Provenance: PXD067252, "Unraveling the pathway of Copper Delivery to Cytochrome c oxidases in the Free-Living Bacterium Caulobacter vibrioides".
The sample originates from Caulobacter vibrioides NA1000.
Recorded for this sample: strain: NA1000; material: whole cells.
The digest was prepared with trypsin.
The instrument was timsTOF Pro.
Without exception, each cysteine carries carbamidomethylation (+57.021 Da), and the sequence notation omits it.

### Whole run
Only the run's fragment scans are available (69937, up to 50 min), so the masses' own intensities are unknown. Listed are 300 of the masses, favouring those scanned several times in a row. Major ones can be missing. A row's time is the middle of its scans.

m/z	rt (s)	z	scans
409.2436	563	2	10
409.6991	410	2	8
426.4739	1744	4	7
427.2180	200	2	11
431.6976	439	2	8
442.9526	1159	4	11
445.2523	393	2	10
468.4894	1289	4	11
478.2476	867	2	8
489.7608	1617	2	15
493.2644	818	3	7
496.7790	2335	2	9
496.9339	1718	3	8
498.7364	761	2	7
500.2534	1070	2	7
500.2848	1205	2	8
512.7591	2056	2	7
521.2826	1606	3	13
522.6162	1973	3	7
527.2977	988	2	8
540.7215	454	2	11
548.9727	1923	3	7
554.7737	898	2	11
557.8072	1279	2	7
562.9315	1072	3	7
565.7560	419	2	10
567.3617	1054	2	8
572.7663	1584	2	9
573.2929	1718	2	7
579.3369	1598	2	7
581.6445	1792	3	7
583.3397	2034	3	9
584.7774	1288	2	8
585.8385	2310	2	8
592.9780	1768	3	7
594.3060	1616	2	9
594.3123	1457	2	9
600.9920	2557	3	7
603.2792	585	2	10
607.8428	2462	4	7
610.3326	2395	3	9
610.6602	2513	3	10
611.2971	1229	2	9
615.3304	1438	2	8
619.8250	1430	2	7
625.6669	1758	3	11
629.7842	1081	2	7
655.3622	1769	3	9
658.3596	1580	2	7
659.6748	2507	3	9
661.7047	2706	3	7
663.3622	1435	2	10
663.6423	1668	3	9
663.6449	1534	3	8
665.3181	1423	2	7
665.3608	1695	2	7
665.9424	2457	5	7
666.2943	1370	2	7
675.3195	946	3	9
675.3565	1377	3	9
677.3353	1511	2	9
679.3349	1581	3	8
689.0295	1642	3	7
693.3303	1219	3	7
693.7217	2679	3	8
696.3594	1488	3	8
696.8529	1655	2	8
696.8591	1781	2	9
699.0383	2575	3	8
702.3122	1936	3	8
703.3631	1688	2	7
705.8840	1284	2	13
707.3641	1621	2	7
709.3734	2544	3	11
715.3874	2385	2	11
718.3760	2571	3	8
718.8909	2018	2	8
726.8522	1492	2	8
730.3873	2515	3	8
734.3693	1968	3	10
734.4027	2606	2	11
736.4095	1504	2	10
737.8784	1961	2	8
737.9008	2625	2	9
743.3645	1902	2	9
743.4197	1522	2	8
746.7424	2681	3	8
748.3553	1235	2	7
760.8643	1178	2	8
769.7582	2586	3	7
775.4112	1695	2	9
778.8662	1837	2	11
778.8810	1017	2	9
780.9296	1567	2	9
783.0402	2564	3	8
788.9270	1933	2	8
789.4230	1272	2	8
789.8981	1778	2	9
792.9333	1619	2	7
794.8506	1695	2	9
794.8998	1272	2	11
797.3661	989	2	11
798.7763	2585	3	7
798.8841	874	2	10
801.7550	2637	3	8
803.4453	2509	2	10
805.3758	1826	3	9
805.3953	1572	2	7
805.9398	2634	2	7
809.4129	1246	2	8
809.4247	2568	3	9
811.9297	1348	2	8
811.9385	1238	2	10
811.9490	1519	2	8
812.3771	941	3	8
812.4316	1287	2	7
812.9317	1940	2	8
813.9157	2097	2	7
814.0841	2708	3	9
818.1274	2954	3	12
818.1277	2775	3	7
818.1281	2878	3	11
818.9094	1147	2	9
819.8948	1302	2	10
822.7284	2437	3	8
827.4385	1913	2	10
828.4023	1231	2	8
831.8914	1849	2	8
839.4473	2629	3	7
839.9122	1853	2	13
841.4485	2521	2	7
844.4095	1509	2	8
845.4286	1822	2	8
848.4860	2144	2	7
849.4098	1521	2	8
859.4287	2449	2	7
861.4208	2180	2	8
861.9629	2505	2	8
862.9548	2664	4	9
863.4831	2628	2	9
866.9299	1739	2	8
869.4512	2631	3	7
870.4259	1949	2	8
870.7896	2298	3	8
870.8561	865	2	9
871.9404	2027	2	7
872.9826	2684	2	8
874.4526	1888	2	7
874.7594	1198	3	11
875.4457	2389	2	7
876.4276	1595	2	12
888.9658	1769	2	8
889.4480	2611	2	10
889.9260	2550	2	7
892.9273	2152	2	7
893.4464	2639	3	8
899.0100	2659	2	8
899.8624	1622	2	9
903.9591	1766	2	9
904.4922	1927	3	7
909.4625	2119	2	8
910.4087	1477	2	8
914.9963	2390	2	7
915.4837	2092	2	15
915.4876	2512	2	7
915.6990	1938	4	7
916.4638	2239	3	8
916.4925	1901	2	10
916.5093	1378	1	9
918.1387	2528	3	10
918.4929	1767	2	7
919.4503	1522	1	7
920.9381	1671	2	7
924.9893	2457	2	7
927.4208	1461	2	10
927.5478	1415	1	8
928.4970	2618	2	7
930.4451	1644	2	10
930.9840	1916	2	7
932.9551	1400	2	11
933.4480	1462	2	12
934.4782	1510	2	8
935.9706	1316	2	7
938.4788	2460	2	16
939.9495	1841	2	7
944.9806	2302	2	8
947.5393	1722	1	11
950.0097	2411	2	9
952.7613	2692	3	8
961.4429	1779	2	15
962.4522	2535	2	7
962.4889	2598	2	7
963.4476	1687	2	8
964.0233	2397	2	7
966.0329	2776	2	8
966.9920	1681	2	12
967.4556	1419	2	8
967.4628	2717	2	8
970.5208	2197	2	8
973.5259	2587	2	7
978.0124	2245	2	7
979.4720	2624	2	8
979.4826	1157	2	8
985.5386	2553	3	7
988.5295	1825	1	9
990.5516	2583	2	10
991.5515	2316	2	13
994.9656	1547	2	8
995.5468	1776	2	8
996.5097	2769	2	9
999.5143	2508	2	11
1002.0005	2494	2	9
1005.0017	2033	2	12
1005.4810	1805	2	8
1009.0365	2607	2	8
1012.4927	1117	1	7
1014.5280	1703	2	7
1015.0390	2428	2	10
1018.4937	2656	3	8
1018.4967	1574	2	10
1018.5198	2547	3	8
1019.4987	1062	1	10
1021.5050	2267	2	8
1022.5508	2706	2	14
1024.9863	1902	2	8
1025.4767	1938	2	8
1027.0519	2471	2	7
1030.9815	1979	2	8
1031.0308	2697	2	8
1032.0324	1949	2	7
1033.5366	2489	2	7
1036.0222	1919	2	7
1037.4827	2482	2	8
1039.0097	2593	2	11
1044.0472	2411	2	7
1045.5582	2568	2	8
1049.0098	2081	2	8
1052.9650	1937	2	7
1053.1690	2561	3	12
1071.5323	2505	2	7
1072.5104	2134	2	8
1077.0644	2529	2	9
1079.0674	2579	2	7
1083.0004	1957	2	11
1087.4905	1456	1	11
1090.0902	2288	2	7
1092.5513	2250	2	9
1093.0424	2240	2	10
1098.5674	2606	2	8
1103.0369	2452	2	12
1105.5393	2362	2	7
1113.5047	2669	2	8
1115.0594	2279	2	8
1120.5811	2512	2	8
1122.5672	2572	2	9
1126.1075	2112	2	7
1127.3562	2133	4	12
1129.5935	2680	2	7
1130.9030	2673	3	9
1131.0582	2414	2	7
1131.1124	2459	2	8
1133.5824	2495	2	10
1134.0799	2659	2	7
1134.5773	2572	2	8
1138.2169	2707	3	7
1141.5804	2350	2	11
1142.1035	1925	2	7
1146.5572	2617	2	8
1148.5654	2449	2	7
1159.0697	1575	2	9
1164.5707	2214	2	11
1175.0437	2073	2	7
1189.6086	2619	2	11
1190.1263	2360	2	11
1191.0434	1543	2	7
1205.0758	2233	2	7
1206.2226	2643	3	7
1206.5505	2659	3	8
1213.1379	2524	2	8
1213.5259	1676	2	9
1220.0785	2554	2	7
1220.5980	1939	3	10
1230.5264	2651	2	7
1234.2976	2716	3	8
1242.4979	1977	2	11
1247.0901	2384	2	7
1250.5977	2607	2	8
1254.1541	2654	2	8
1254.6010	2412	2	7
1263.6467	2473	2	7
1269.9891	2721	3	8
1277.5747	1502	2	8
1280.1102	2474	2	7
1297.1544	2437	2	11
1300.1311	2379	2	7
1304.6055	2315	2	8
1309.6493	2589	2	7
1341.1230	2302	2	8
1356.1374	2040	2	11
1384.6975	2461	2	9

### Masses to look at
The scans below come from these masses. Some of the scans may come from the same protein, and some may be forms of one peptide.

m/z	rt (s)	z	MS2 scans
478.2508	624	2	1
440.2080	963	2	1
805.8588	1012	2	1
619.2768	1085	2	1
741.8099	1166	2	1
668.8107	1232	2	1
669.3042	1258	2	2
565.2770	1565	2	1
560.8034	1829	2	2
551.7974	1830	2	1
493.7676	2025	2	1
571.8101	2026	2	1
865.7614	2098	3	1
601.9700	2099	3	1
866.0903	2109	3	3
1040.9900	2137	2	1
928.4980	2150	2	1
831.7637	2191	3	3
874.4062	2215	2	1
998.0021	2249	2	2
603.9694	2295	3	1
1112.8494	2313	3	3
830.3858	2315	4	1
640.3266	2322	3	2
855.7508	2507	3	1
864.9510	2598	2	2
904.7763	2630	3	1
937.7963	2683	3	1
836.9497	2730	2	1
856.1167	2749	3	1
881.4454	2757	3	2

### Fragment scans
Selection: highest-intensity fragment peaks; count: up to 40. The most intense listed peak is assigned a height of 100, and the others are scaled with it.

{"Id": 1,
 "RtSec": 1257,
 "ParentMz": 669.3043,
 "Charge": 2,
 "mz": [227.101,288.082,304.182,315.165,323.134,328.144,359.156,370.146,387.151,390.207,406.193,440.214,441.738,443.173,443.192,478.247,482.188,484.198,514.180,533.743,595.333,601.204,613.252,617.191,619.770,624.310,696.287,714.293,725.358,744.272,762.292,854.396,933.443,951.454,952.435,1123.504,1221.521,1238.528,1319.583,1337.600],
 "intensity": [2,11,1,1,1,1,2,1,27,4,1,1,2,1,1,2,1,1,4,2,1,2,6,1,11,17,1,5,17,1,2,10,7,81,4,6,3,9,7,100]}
Fragment assignments:
ion	m/z
y3 +SQR	390.21
y5 +FS	624.31
y6 +T	725.36
y7 +E	854.40
y8 +P	951.45
y9(2+) +D	533.74
y10 +G	1123.50
y11 +N[+0.9840]	1238.53
y11(2+)	619.77
b4	387.15
b5 +P	484.20
b6 +E	613.25
b7 +T	714.29
y8-18	933.44
b7-18	696.29
a4	359.16
parent	1337.60
internal-PE	227.10
internal-N[+0.9840]GD	288.08
Putative peptide: VN[+0.9840]GDPETFSSQR (confidence 99%)

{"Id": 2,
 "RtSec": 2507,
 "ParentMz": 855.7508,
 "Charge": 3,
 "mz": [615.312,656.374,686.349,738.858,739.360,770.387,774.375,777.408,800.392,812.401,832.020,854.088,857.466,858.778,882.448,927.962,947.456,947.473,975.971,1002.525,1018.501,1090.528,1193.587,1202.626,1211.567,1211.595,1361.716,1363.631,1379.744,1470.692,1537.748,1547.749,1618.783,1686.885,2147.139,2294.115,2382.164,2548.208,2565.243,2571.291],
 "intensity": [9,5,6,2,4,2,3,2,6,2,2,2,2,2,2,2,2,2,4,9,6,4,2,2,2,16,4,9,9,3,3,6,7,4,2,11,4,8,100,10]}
Fragment assignments:
ion	m/z
y6	615.31
y7 +A	686.35
y8 +N	800.39
y9 +F	947.46
y10 +A	1018.50
y12 +IA	1202.63
y22	2294.12
b13	1363.63
b14(2+) +I	738.86
b15 +A	1547.75
b15(2+)	774.38
b16 +A	1618.78
b19(2+) +FNA	975.97
y21-17(2+)	1090.53
parent	2565.24
Putative peptide: SPSPEDVAWSHAVIAAFNAPENAGK (confidence 90%)

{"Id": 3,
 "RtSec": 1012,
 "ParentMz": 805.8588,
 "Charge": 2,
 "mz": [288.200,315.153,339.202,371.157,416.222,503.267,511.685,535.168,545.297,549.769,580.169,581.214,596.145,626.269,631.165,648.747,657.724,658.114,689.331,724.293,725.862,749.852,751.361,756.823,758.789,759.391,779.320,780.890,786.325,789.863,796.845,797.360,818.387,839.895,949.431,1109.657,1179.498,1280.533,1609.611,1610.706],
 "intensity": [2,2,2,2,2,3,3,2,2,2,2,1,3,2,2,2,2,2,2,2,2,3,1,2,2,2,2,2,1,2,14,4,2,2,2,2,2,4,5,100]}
Fragment assignments:
ion	m/z
y2 +LR	288.20
y4 +QE	545.30
y9	1179.50
y10 +T	1280.53
b5	503.27
parent-18(2+)	796.85
parent-17(2+)	797.36
parent	1610.71
Putative peptide: KMATACQCDQELR (confidence 90%)

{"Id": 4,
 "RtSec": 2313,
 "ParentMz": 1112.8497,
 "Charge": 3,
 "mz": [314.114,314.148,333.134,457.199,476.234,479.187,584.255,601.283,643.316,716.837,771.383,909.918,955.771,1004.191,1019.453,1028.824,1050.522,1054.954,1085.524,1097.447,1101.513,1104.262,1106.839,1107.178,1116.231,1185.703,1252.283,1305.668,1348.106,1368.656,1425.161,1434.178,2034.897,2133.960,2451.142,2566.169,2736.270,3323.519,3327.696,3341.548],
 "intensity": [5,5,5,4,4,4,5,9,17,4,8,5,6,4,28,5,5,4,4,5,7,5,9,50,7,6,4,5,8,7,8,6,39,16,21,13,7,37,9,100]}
Fragment assignments:
ion	m/z
y6	643.32
y17	2034.90
y18 +V	2133.96
y21 +GFL	2451.14
y22 +D	2566.17
y24 +GL	2736.27
y24(2+)	1368.66
b6	601.28
b8 +GL	771.38
b3-17	314.11
b6-17	584.26
parent-18(3+)	1106.84
parent-17(3+)	1107.18
internal-PHED	479.19
Putative peptide: QAMAAQGLDGFLVPHEDEHQNEYLPAANDR (confidence 60%)

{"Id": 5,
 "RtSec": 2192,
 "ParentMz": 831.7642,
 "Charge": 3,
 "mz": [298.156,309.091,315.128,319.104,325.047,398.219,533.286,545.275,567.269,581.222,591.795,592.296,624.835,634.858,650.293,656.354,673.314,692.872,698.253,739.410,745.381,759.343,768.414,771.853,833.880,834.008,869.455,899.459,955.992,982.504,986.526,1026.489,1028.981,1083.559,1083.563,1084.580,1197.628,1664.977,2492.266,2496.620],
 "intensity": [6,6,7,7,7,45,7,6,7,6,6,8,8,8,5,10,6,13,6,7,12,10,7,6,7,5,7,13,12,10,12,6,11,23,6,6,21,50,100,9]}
Fragment assignments:
ion	m/z
y9	986.53
y10 +P	1083.56
y11 +N	1197.63
b3 +FLH	398.22
b6 +WLA	768.41
b7 +T	869.46
b10(2+) +EGQ	592.30
y10-18(2+)	533.29
b13-18(2+)	745.38
internal-EGQ	315.13
Putative peptide: FLHWLATEGQINPPDEKEAVAK (confidence 90%)

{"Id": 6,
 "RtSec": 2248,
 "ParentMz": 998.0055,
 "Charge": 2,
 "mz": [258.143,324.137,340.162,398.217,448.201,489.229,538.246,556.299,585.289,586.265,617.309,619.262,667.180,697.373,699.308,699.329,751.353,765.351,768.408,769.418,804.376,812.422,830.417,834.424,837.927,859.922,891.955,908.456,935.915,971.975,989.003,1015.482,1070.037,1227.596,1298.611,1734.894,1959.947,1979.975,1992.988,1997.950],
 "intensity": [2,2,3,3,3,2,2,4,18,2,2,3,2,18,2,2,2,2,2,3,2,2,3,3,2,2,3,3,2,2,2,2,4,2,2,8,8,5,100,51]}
Compared with scan 5, the neutral mass is about 498.27 Da lighter. Shared peaks include scan 5's b3 and b6. Shifted by that mass: scan 5's y10 to 585.29 (y5 here).
Fragment assignments:
ion	m/z
y5	585.29
y6 +N	699.33
y7 +I	812.42
y11	1227.60
y12 +A	1298.61
b3 +FLH	398.22
b5 +WL	697.37
b6 +A	768.41
y2-18	258.14
parent-18(2+)	989.00
Putative peptide: FLHWLATEGQINPPDEK (confidence 90%)

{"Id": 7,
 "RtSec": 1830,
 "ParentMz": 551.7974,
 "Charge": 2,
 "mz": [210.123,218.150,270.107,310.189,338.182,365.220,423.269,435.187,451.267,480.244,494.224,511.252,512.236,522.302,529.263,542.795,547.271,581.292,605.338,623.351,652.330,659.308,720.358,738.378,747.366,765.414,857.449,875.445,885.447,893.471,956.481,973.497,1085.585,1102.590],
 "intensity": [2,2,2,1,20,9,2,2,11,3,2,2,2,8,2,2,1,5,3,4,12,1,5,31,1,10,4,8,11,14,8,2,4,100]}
Fragment assignments: nothing assigned
Putative peptide: no reliable match

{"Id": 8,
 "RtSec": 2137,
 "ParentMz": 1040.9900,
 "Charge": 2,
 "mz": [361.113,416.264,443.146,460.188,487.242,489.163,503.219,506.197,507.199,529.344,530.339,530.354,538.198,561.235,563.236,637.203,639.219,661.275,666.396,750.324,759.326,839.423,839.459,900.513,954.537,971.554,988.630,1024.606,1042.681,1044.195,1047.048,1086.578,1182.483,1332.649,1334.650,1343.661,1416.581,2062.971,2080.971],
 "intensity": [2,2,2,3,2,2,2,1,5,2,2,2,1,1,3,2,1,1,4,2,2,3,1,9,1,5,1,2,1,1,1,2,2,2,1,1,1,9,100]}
Fragment assignments:
ion	m/z
y3 +QLR	416.26
y4 +L	529.34
y5 +H	666.40
y7 +PH	900.51
y8 +A	971.55
y9 +D	1086.58
b5	506.20
b7 +MI	750.32
y8-17	954.54
parent	2080.97
Putative peptide: ASMDTMINMDAPHHLQLR (confidence 90%)

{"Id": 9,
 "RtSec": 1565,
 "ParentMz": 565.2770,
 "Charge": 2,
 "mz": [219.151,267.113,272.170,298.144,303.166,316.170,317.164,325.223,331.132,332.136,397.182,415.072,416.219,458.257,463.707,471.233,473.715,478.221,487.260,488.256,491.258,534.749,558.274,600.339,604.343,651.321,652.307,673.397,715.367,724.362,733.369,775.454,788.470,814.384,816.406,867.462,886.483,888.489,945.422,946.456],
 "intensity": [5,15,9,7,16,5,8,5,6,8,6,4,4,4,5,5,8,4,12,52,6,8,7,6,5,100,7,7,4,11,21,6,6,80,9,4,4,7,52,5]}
Fragment assignments:
ion	m/z
y5	488.26
y6 +Y	651.32
y7 +Y	814.38
y8 +M	945.42
b3 +AIM	316.17
y5-17	471.23
Putative peptide: AIMYYGAANR (confidence 90%)

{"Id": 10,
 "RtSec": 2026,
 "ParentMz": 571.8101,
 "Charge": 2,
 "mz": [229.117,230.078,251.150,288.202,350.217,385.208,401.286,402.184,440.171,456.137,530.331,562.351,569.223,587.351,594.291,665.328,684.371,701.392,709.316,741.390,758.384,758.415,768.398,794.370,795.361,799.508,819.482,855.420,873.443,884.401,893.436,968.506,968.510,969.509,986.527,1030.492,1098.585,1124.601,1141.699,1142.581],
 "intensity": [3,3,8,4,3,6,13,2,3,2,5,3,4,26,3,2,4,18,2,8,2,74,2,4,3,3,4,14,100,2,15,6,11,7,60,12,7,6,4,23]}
Fragment assignments:
ion	m/z
y2 +IR	288.20
y3 +L	401.29
y4 +E	530.33
y5 +G	587.35
y6 +N	701.39
y7 +G	758.42
y8 +D	873.44
y9 +L	986.53
b4	385.21
b9	855.42
b10 +I	968.51
y6-17	684.37
y7-17	741.39
y9-18	968.51
internal-LD	229.12
y9-18 M+1	969.51
Putative peptide: GVLDGNGELIR (confidence 99%)

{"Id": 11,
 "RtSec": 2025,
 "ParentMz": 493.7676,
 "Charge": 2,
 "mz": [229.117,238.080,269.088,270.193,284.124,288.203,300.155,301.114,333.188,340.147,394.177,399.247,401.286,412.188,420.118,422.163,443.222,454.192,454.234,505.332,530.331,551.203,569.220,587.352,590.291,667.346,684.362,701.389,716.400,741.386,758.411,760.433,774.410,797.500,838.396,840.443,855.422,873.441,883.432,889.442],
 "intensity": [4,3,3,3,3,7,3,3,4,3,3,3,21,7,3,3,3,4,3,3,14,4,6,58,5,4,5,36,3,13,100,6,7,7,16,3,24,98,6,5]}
Against scan 10, this peptide measures about 156.09 Da lighter. Recurring here: scan 10's y2, y3, y4, y5, y6, y7 and y8. Shifted by that mass: that scan's b4 to 229.12 (b2 here).
Fragment assignments:
ion	m/z
y2 +IR	288.20
y3 +L	401.29
y4 +E	530.33
y5 +G	587.35
y6 +N	701.39
y7 +G	758.41
y8 +D	873.44
b2 +LD	229.12
y2-18	270.19
y6-17	684.36
y7-17	741.39
y8-18	855.42
b6-17	569.22
internal-GEL	300.16
internal-NGE	301.11
Putative peptide: LDGNGELIR (confidence 99%)

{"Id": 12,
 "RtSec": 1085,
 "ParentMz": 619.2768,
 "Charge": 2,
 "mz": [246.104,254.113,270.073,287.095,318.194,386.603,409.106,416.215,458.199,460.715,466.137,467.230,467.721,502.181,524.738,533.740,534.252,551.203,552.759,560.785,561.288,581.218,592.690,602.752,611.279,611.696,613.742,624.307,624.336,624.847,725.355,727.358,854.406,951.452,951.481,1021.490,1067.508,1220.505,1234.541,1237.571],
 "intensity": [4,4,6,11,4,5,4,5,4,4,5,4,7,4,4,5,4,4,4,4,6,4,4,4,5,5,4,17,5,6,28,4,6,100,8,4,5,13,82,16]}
Relative to scan 1, the neutral mass is about 100.06 Da lighter. The peaks in common include scan 1's y5, y6, y7, y8 and y9(2+). Shifted by that mass: scan 1's b4 to 287.10 (b3 here).
Fragment assignments:
ion	m/z
y5	624.31
y6 +T	725.36
y7 +E	854.41
y8 +P	951.45
y9(2+) +D	533.74
b3 +NGD	287.10
y8-18(2+)	467.23
y8-17(2+)	467.72
y9-18(2+)	524.74
b3-17	270.07
Putative peptide: NGDPETFSSQR (confidence 99%)

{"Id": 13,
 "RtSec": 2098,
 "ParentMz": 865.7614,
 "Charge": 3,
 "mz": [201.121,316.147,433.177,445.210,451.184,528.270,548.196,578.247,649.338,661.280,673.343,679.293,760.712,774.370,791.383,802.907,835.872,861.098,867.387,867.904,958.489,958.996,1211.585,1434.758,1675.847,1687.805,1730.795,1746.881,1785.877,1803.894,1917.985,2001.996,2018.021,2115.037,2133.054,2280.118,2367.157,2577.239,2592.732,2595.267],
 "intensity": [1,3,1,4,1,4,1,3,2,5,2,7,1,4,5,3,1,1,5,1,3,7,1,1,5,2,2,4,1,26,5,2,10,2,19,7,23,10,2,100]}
Fragment assignments:
ion	m/z
y7	958.49
y8(2+) +P	528.27
y14(2+)	802.91
y15 +A	1675.85
y16 +A	1746.88
y17 +G	1803.89
y18(2+) +I	959.00
y19 +T	2018.02
y20 +D	2133.05
y21 +F	2280.12
y21(3+)	760.71
y22 +S	2367.16
b3 +DLS	316.15
b5 +FD	578.25
b6 +T	679.29
y17-18	1785.88
y20-18	2115.04
b4-18	445.21
b6-18	661.28
b7-18	774.37
a2	201.12
parent	2595.27
internal-SFDT	451.18
Putative peptide: DLSFDTIGAANGHGALPHYRPTER (confidence 90%)

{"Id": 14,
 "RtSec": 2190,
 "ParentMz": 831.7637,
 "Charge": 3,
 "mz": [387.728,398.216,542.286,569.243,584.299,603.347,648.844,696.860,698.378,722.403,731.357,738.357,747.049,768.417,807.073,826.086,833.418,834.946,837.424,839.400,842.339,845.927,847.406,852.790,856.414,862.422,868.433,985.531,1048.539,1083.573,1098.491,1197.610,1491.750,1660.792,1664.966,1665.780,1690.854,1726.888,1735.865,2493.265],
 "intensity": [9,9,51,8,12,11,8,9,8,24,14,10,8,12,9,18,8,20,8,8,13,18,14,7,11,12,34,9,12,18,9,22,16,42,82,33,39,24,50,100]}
The same precursor as scan 5 and at about the same time. Recurring here: scan 5's b3, b6, y10 and y11.
Fragment assignments:
ion	m/z
y7(2+)	387.73
y10 +PPD	1083.57
y10(2+)	542.29
y11 +N	1197.61
y19(2+)	1048.54
b3 +FLH	398.22
b4 +W	584.30
b6 +LA	768.42
b11(2+)	648.84
b12-18(2+)	696.86
parent-17(3+)	826.09
Putative peptide: FLHWLATEGQINPPDEKEAVAK (confidence 90%)

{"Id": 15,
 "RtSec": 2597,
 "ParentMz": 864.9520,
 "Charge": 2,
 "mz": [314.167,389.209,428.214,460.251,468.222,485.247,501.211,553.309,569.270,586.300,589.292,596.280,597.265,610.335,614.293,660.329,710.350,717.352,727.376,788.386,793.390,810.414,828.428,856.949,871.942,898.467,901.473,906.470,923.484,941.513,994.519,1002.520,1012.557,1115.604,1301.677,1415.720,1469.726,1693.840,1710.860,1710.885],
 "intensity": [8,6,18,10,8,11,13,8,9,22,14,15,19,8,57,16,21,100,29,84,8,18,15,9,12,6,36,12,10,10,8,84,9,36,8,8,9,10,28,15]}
Fragment assignments:
ion	m/z
y3 +DVR	389.21
y4 +A	460.25
y5 +E	589.29
y6 +A	660.33
y7 +G	717.35
y8 +A	788.39
y9 +L	901.47
y10 +T	1002.52
y11 +I	1115.60
y12 +W	1301.68
y13 +N	1415.72
b3 +EIA	314.17
b4 +N	428.21
b5 +W	614.29
b6 +I	727.38
b7 +T	828.43
b8 +L	941.51
b9 +A	1012.56
y14-17	1469.73
b5-18	596.28
b5-17	597.27
b6-17	710.35
b7-18	810.41
b8-18	923.48
b9-18	994.52
a5	586.30
internal-IANW	485.25
Putative peptide: EIANWITLAGAEADVR (confidence 99%)

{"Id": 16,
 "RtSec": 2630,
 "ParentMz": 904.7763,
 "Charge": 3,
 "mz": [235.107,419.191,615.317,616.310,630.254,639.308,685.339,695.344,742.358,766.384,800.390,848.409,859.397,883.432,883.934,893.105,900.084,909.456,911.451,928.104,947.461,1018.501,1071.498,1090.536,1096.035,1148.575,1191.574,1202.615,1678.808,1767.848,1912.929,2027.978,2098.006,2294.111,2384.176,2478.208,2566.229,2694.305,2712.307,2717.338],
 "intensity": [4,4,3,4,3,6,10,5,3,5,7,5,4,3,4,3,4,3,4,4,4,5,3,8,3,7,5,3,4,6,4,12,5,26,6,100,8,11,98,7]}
Against scan 2, this peptide measures about 147.08 Da heavier. Shared peaks include that scan's y6, y8, y9, y10, y12 and y22.
Fragment assignments:
ion	m/z
y6	615.32
y8 +NA	800.39
y9 +F	947.46
y10 +A	1018.50
y12 +IA	1202.62
y22	2294.11
y24 +PS	2478.21
b2 +FS	235.11
b4 +PS	419.19
b8	859.40
b17(2+)	883.43
b18 +F	1912.93
b20 +NA	2098.01
b25	2566.23
y21-17(2+)	1090.54
parent	2712.31
b17(2+) M+1	883.93
Putative peptide: FSPSPEDVAWSHAVIAAFNAPENAGK (confidence 90%)

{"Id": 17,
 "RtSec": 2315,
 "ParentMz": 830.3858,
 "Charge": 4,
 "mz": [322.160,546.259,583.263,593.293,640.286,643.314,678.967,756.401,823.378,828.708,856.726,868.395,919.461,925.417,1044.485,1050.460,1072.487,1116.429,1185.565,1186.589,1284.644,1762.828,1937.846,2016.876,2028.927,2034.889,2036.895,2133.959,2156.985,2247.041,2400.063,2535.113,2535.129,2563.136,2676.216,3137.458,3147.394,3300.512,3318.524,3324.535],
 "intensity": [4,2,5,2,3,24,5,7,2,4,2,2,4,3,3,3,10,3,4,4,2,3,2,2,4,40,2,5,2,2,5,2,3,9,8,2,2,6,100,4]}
Fragment assignments:
ion	m/z
y5	546.26
y6 +P	643.31
y6(2+)	322.16
y7 +L	756.40
y8 +Y	919.46
y16	1937.85
y17 +P	2034.89
y17(3+)	678.97
y18 +V	2133.96
y19 +L	2247.04
b9	868.40
b10 +G	925.42
b11 +F	1072.49
b12 +L	1185.57
b13 +V	1284.64
b17	1762.83
b19 +EH	2028.93
b20 +Q	2156.99
b22 +NE	2400.06
b23 +Y	2563.14
b24 +L	2676.22
y17-18	2016.88
b6-18	583.26
b7-18	640.29
a23	2535.13
parent	3318.52
Putative peptide: QAMAAQGLD[-18.0106]GFLVPHEDEHQNEYLPAANDR (confidence 30%)

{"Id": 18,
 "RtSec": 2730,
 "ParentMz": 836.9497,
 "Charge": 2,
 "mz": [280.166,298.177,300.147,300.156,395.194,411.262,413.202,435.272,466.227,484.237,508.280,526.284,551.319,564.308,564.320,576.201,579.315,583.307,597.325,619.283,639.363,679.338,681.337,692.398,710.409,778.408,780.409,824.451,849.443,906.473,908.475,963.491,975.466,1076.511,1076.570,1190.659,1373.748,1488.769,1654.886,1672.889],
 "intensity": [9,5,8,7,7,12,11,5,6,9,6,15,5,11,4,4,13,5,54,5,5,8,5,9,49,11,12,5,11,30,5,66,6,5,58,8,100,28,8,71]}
Fragment assignments:
ion	m/z
y3 +FIR	435.27
y4 +E	564.32
y5 +D	679.34
y6 +V	778.41
y7 +A	849.44
y8 +G	906.47
y9 +G	963.49
y10 +L	1076.57
y13 +PSL	1373.75
y14 +D	1488.77
y15(2+) +A	780.41
b3 +IAD	300.16
b5 +PS	484.24
b6 +L	597.33
b7 +L	710.41
b9 +GG	824.45
b5-18	466.23
b6-18	579.32
b7-18	692.40
parent	1672.89
internal-PSL-18	280.17
internal-PSL	298.18
internal-PSLL	411.26
internal-DPSL	413.20
Putative peptide: IADPSLLGGAVDEFIR (confidence 99%)

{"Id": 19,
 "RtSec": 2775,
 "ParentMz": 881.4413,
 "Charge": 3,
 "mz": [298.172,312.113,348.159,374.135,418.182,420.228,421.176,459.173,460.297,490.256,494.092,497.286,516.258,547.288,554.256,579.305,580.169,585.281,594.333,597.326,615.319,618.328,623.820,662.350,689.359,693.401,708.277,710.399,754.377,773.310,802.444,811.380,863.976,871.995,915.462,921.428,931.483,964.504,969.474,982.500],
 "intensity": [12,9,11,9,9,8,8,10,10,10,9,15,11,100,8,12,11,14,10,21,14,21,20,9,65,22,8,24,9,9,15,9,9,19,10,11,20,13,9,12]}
Fragment assignments: nothing assigned
Putative peptide: unassigned

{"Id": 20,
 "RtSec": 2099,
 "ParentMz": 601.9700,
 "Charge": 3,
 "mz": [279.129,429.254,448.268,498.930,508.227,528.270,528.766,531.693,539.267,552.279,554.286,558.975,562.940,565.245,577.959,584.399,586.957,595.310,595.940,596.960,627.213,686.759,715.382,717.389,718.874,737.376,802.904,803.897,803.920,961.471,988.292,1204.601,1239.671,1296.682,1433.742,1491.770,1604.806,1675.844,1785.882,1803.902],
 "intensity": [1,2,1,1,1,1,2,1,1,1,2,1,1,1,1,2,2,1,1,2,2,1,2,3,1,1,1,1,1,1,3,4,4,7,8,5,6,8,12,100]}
Compared with scan 13, this peptide measures about 791.37 Da lighter. Shared peaks include that scan's y8(2+), y14(2+) and y15.
Fragment assignments:
ion	m/z
y8(2+)	528.27
y10 +AL	1239.67
y11 +G	1296.68
y12 +H	1433.74
y14 +NG	1604.81
y14(2+)	802.90
y15 +A	1675.84
b6	508.23
b7 +G	565.25
y13-17(2+)	737.38
parent	1803.90
Putative peptide: GAANGHGALPHYRPTER (confidence 90%)

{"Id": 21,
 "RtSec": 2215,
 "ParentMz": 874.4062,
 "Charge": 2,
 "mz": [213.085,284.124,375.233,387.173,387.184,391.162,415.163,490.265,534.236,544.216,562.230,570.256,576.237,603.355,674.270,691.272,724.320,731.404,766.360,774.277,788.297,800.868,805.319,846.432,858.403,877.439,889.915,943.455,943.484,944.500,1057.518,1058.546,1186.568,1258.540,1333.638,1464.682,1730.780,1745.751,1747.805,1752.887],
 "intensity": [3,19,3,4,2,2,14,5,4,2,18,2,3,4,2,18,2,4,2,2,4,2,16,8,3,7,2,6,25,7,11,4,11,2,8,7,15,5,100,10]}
Fragment assignments:
ion	m/z
y3 +VTR	375.23
y4 +D	490.27
y5 +L	603.36
y6 +Q	731.40
y7 +D	846.43
y8 +P	943.48
y9 +N	1057.52
y10 +E	1186.57
y11 +F	1333.64
y12 +M	1464.68
b2 +DP	213.09
b3 +A	284.12
b4 +M	415.16
b5 +F	562.23
b6 +E	691.27
b7 +N	805.32
b11	1258.54
y12-17(2+)	724.32
b5-18	544.22
b7-17	788.30
a5	534.24
parent	1747.81
internal-FEN	391.16
Putative peptide: DPAMFENPDQLDVTR (confidence 99%)

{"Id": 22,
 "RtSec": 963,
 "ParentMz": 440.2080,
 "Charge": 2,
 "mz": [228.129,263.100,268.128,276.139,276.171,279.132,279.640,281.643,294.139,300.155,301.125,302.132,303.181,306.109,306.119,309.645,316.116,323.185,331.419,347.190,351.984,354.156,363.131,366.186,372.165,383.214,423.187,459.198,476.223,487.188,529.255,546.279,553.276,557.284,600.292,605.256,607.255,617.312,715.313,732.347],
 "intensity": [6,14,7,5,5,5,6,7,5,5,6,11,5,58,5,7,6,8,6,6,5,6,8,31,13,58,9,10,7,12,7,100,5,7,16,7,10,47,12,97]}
Fragment assignments:
ion	m/z
y3 +HAR	383.21
y4 +Y	546.28
y5 +A	617.31
y6 +D	732.35
b2 +FD	263.10
y3-17	366.19
y4-17	529.26
y5-17	600.29
y6-17	715.31
internal-AYH	372.17
Putative peptide: FDAYHAR (confidence 98%)

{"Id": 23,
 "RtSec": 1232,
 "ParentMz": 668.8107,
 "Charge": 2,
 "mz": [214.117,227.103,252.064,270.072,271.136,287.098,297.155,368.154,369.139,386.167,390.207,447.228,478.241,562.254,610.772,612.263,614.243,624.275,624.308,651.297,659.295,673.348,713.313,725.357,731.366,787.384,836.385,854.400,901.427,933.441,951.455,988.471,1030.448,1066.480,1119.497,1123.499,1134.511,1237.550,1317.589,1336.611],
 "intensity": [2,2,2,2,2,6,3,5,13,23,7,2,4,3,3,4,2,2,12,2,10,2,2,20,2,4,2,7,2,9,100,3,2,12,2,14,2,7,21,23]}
Relative to scan 1, this peptide measures about 0.99 Da lighter. Shared peaks include scan 1's y3, y5, y6, y7, y8 and y10. Moved by the same mass: that scan's b4 to 386.17, b6 to 612.26, b7 to 713.31, y11 to 1237.55.
Fragment assignments:
ion	m/z
y3 +SQR	390.21
y5 +FS	624.31
y6 +T	725.36
y7 +E	854.40
y8 +P	951.46
y9 +D	1066.48
y10 +G	1123.50
y10(2+)	562.25
y11 +N	1237.55
b2 +VN	214.12
b3 +G	271.14
b4 +D	386.17
b6 +PE	612.26
b7 +T	713.31
y7-18	836.39
y8-18	933.44
b4-18	368.15
b4-17	369.14
parent	1336.61
internal-PE	227.10
internal-NGD	287.10
Putative peptide: VNGDPETFSSQR (confidence 99%)
Likely also present: QSMSNGGGPACLR, 2+, precursor 667.80. Ions: y6 673.35, y8 787.38, y9 901.43, y11 1119.50

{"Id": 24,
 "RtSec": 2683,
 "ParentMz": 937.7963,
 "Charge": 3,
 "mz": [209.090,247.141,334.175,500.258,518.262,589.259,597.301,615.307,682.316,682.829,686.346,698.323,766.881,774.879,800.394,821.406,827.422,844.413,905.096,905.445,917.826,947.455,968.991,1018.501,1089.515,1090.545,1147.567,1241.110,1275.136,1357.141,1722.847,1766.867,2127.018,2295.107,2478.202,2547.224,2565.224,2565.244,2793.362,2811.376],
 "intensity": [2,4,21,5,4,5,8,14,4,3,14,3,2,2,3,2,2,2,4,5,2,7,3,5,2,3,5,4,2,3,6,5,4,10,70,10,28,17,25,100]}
Compared with scan 16, this peptide measures about 99.06 Da heavier. Recurring here: that scan's y8, y9, y10 and y24. Shifted by that mass: scan 16's b2 to 334.18 (b3 here), b4 to 518.26 (b5 here).
Fragment assignments:
ion	m/z
y7	686.35
y8 +N	800.39
y9 +F	947.46
y10 +A	1018.50
y11 +A	1089.52
y24	2478.20
y25 +S	2565.24
b2 +VF	247.14
b3 +S	334.18
b5 +PS	518.26
b6 +P	615.31
b16	1722.85
b22(2+)	1147.57
y25-18	2547.22
b5-18	500.26
b6-18	597.30
b21-17(2+)	1090.55
parent	2811.38
Putative peptide: VFSPSPEDVAWSHAVIAAFNAPENAGK (confidence 90%)

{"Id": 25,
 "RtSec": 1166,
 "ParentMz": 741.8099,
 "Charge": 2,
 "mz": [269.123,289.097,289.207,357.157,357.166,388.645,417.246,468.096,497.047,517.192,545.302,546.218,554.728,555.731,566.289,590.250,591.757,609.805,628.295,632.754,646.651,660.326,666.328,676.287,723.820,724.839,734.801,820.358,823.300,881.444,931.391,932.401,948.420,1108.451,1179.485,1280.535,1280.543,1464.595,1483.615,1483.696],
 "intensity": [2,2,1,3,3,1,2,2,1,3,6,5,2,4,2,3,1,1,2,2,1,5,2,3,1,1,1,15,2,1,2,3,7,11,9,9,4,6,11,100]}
Compared with scan 3, this peptide measures about 128.10 Da lighter. Shared peaks include that scan's y4, y9 and y10.
Fragment assignments:
ion	m/z
y3 +ELR	417.25
y4 +Q	545.30
y5 +D	660.33
y6 +C	820.36
y7 +Q	948.42
y8 +C	1108.45
y8(2+)	554.73
y9 +A	1179.49
y9(2+)	590.25
y10 +T	1280.54
y11(2+) +A	676.29
b7	823.30
y7-17	931.39
y8-17(2+)	546.22
b4-18	357.16
b5-18	517.19
Putative peptide: MATACQCDQELR (confidence 99%)

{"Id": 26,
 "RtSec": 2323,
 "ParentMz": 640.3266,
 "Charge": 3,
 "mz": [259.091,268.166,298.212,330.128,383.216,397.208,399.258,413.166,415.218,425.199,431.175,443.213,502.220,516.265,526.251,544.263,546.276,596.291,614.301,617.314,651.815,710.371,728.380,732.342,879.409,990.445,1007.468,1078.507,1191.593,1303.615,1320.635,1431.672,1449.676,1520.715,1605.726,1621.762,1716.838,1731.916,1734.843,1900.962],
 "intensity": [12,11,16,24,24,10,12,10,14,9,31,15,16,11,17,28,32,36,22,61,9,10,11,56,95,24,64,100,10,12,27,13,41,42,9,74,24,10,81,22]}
Compared with scan 22, the neutral mass is about 1039.56 Da heavier. Recurring here: that scan's y3, y4, y5 and y6.
Fragment assignments:
ion	m/z
y3 +HAR	383.22
y4 +Y	546.28
y5 +A	617.31
y6 +D	732.34
y7 +F	879.41
y8 +Q	1007.47
y9 +A	1078.51
y10 +I	1191.59
y10(2+)	596.29
y11 +E	1320.64
y12 +E	1449.68
y13 +A	1520.72
y14 +T	1621.76
y15 +L	1734.84
b3 +ALL	298.21
b4 +T	399.26
b7 +AEE	728.38
y8-17	990.45
y11-17	1303.62
y11-18(2+)	651.82
y12-18	1431.67
y15-18	1716.84
b7-18	710.37
internal-EE	259.09
internal-AEE	330.13
internal-LTAE	415.22
internal-TAEE	431.18
internal-AEEI	443.21
Putative peptide: ALLTAEEIAQFDAYHAR (confidence 99%)

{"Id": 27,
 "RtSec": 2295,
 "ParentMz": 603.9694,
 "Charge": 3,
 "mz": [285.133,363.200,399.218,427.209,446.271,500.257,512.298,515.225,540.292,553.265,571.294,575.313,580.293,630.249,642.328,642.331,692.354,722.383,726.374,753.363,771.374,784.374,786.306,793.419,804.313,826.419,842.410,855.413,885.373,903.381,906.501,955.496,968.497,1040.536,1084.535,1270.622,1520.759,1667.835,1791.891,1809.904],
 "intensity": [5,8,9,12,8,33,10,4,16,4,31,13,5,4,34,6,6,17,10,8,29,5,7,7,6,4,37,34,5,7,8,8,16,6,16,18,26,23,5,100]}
Fragment assignments:
ion	m/z
y3 +STR	363.20
y4 +H	500.26
y5 +A	571.29
y6 +A	642.33
y7 +E	771.37
y8 +A	842.41
y9 +I	955.50
y10 +E	1084.54
y11 +W	1270.62
y12(2+) +L	692.35
y13 +H	1520.76
y14 +F	1667.84
y15(3+) +A	580.29
b4	427.21
b5 +L	540.29
b6 +W	726.37
b7 +E	855.41
b8 +I	968.50
y7-18	753.36
a5	512.30
parent	1809.90
internal-FH	285.13
Putative peptide: AAFHLWEIAEAAHSTR (confidence 99%)
Likely also present: YHDVDSSVLAFEIASR, 3+, precursor 603.63. Ions: y4 446.27, b4 515.23, y5 575.31, b5 630.25, y6 722.38, y7 793.42, b7 804.31, b8 903.38, y8 906.50

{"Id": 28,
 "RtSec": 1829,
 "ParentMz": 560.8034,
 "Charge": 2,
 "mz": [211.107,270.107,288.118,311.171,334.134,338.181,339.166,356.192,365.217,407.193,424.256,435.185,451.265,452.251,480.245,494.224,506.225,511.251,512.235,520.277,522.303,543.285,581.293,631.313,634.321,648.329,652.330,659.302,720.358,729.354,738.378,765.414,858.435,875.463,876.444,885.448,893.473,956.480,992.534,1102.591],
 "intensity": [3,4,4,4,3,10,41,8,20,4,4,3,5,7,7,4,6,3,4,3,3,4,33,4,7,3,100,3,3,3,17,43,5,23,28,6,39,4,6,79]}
Fragment assignments:
ion	m/z
y3 +FAK	365.22
y4 +D	480.25
y5 +T	581.29
y6 +A	652.33
y7 +I	765.41
y8 +Q	893.47
y9 +V	992.53
b3 +QVQ	356.19
y6-18	634.32
y8-18	875.46
y8-17	876.44
b2-17	211.11
b3-18	338.18
b3-17	339.17
b4-18	451.27
b4-17	452.25
b5-18	522.30
b7-18	738.38
b8-18	885.45
b9-18	956.48
internal-ATD-18	270.11
internal-ATD	288.12
internal-ATDF	435.19
Putative peptide: QVQIATDFAK (confidence 99%)

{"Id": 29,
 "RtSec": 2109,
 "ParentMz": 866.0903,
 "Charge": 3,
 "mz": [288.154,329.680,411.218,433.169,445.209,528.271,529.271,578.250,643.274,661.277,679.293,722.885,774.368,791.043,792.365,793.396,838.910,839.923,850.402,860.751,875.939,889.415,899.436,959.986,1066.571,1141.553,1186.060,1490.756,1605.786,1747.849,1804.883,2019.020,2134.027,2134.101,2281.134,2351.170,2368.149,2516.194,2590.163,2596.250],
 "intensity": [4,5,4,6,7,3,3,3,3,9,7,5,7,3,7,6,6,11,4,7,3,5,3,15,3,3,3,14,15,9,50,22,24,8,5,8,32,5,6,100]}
Compared with scan 13, this peptide measures about 0.99 Da heavier. Recurring here: that scan's b5, b6 and y8(2+). Moved by the same mass: that scan's y16 to 1747.85, y17 to 1804.88, y19 to 2019.02, y20 to 2134.03, y21 to 2281.13.
Fragment assignments:
ion	m/z
y5(2+)	329.68
y6(2+) +Y	411.22
y8(2+) +PH	528.27
y13	1490.76
y14 +N[+0.9840]	1605.79
y15(2+) +A	838.91
y16 +A	1747.85
y17 +G	1804.88
y19 +TI	2019.02
y20 +D	2134.03
y21 +F	2281.13
y22 +S	2368.15
b5	578.25
b6 +T	679.29
b7 +I	792.37
b4-18	445.21
b6-18	661.28
b7-18	774.37
a3	288.15
parent	2596.25
Putative peptide: DLSFDTIGAAN[+0.9840]GHGALPHYRPTER (confidence 98%)

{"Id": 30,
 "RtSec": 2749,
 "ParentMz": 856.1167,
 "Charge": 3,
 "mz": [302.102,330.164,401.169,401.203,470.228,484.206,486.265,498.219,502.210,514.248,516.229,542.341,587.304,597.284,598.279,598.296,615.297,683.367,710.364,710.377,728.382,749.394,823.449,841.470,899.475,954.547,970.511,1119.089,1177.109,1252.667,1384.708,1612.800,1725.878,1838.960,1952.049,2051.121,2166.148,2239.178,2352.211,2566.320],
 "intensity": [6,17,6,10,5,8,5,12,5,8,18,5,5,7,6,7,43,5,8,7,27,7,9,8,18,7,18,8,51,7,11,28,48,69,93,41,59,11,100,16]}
Fragment assignments:
ion	m/z
y5	542.34
y8 +PEM	899.48
y9 +A	970.51
y14(2+)	749.39
y15 +D	1612.80
y16 +L	1725.88
y17 +I	1838.96
y18 +I	1952.05
y19 +V	2051.12
y20 +D	2166.15
y21(2+) +A	1119.09
y22 +D	2352.21
b3 +TLD	330.16
b4 +A	401.20
b5 +D	516.23
b6 +V	615.30
b7 +I	728.38
b8 +I	841.47
b9 +L	954.55
b5-18	498.22
b6-18	597.28
b7-18	710.38
b8-18	823.45
a6	587.30
internal-DADV	401.17
Putative peptide: TLDADVIILDLEDAVAPEMKPAAR (confidence 99%)

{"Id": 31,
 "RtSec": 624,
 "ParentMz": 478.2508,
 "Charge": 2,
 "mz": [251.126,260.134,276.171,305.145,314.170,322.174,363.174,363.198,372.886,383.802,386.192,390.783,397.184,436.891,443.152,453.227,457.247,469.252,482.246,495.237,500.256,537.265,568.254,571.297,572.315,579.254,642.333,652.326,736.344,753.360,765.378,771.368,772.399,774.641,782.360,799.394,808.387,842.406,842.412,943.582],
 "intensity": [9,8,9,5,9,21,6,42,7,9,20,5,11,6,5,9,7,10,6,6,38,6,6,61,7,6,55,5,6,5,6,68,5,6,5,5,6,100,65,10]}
Compared with scan 27, the neutral mass is about 854.40 Da lighter. Shared peaks include scan 27's y3, y4, y5, y6, y7 and y8.
Fragment assignments:
ion	m/z
y2 +TR	276.17
y3 +S	363.20
y4 +H	500.26
y5 +A	571.30
y6 +A	642.33
y7 +E	771.37
y7(2+)	386.19
y8 +A	842.41
b3 +IAE	314.17
y4-18	482.25
y7-18	753.36
parent-18(2+)	469.25
internal-AHST	397.18
Putative peptide: IAEAAHSTR (confidence 99%)

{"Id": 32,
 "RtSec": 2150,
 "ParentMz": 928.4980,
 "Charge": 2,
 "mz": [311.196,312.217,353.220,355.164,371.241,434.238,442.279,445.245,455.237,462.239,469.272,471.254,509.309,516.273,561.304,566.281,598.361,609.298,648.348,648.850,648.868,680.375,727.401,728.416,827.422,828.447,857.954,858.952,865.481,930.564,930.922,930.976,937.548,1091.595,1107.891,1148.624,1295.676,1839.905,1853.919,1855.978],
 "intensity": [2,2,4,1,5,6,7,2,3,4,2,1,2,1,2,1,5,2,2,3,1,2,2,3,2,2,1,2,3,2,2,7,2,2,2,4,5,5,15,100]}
Fragment assignments:
ion	m/z
y3 +PVR	371.24
y4 +A	442.28
y6 +GV	598.36
y7 +E	727.40
y11	1091.60
y12 +G	1148.62
y13 +F	1295.68
y13(2+)	648.35
b5	462.24
b6 +V	561.30
a5	434.24
parent	1855.98
y13(2+) M+1	648.85
Putative peptide: AAGVYVFGGGIHEGVAPVR (confidence 90%)

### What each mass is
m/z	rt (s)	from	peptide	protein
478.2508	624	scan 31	IAEAAHSTR	Citrate lyase beta chain/citryl-CoA lyase subunit (A0A0H3CCF9)
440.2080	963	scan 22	FDAYHAR	Xaa-pro aminopeptidase (A0A0H3C8H0)
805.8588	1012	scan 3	KMATACQCDQELR	Transcription initiation protein (A0A0H3C9H9)
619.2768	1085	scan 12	NGDPETFSSQR	Cytochrome P450 CypX (A0A0H3C733)
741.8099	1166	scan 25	MATACQCDQELR	Transcription initiation protein (A0A0H3C9H9)
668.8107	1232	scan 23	VNGDPETFSSQR	Cytochrome P450 CypX (A0A0H3C733)
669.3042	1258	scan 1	VN[+0.9840]GDPETFSSQR	Cytochrome P450 CypX (A0A0H3C733)
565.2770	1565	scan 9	AIMYYGAANR	Cytochrome P450 CypX (A0A0H3C733)
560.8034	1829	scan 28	QVQIATDFAK	DUF1993 domain-containing protein (A0A0H3CD32)
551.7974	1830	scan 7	unassigned	-
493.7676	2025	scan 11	LDGNGELIR	argB
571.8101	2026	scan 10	GVLDGNGELIR	argB
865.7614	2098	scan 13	DLSFDTIGAANGHGALPHYRPTER	Xaa-pro aminopeptidase (A0A0H3C8H0)
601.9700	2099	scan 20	GAANGHGALPHYRPTER	Xaa-pro aminopeptidase (A0A0H3C8H0)
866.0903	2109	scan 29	DLSFDTIGAAN[+0.9840]GHGALPHYRPTER	Xaa-pro aminopeptidase (A0A0H3C8H0)
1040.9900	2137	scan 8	ASMDTMINMDAPHHLQLR	Cytochrome P450 CypX (A0A0H3C733)
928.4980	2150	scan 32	AAGVYVFGGGIHEGVAPVR	Transcription initiation protein (A0A0H3C9H9)
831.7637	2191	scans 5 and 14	FLHWLATEGQINPPDEKEAVAK	Xaa-pro aminopeptidase (A0A0H3C8H0)
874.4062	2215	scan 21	DPAMFENPDQLDVTR	Cytochrome P450 CypX (A0A0H3C733)
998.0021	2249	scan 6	FLHWLATEGQINPPDEK	Xaa-pro aminopeptidase (A0A0H3C8H0)
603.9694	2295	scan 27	AAFHLWEIAEAAHSTR	Citrate lyase beta chain/citryl-CoA lyase subunit (A0A0H3CCF9)
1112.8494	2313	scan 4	QAMAAQGLDGFLVPHEDEHQNEYLPAANDR (uncertain)	Xaa-pro aminopeptidase (A0A0H3C8H0), if the peptide is right
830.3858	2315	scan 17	QAMAAQGLD[-18.0106]GFLVPHEDEHQNEYLPAANDR (only a guess)	Xaa-pro aminopeptidase (A0A0H3C8H0), if the peptide is right
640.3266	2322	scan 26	ALLTAEEIAQFDAYHAR	Xaa-pro aminopeptidase (A0A0H3C8H0)
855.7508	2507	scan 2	SPSPEDVAWSHAVIAAFNAPENAGK	Citrate lyase beta chain/citryl-CoA lyase subunit (A0A0H3CCF9)
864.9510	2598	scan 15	EIANWITLAGAEADVR	argB
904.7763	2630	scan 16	FSPSPEDVAWSHAVIAAFNAPENAGK	Citrate lyase beta chain/citryl-CoA lyase subunit (A0A0H3CCF9)
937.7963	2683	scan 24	VFSPSPEDVAWSHAVIAAFNAPENAGK	Citrate lyase beta chain/citryl-CoA lyase subunit (A0A0H3CCF9)
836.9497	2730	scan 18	IADPSLLGGAVDEFIR	Cytochrome P450 CypX (A0A0H3C733)
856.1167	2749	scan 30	TLDADVIILDLEDAVAPEMKPAAR	Citrate lyase beta chain/citryl-CoA lyase subunit (A0A0H3CCF9)
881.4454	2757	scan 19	unassigned	-

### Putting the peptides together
- Scans 1, 8, 9, 12, 18, 21 and 23: 6 peptides of Cytochrome P450 CypX (CCNA_00995, A0A0H3C733). These scans cover residues 77-88, 108-125, 311-326 and 355-379 of its 444 residues.
- Scans 2, 16, 24, 27, 30 and 31: 6 peptides of Citrate lyase beta chain/citryl-CoA lyase subunit (CCNA_03774, A0A0H3CCF9). These scans cover residues 29-52, 132-147 and 234-260 of its 295 residues.
- Scans 3, 25 and 32: 3 peptides of Transcription initiation protein (CCNA_02311, A0A0H3C9H9). These scans cover residues 36-54 and 92-104 of its 112 residues.
- Scans 5, 6, 13, 14, 20, 22, 26 and 29: 6 peptides of Xaa-pro aminopeptidase (CCNA_01593, A0A0H3C8H0). These scans cover residues 334-355, 368-391 and 563-579 of its 603 residues. Scans 4 and 17 may belong here too.
- Scans 10, 11 and 15: 3 peptides of Acetylglutamate kinase (argB, B8GYF5). These scans cover residues 112-127 and 229-239 of its 304 residues.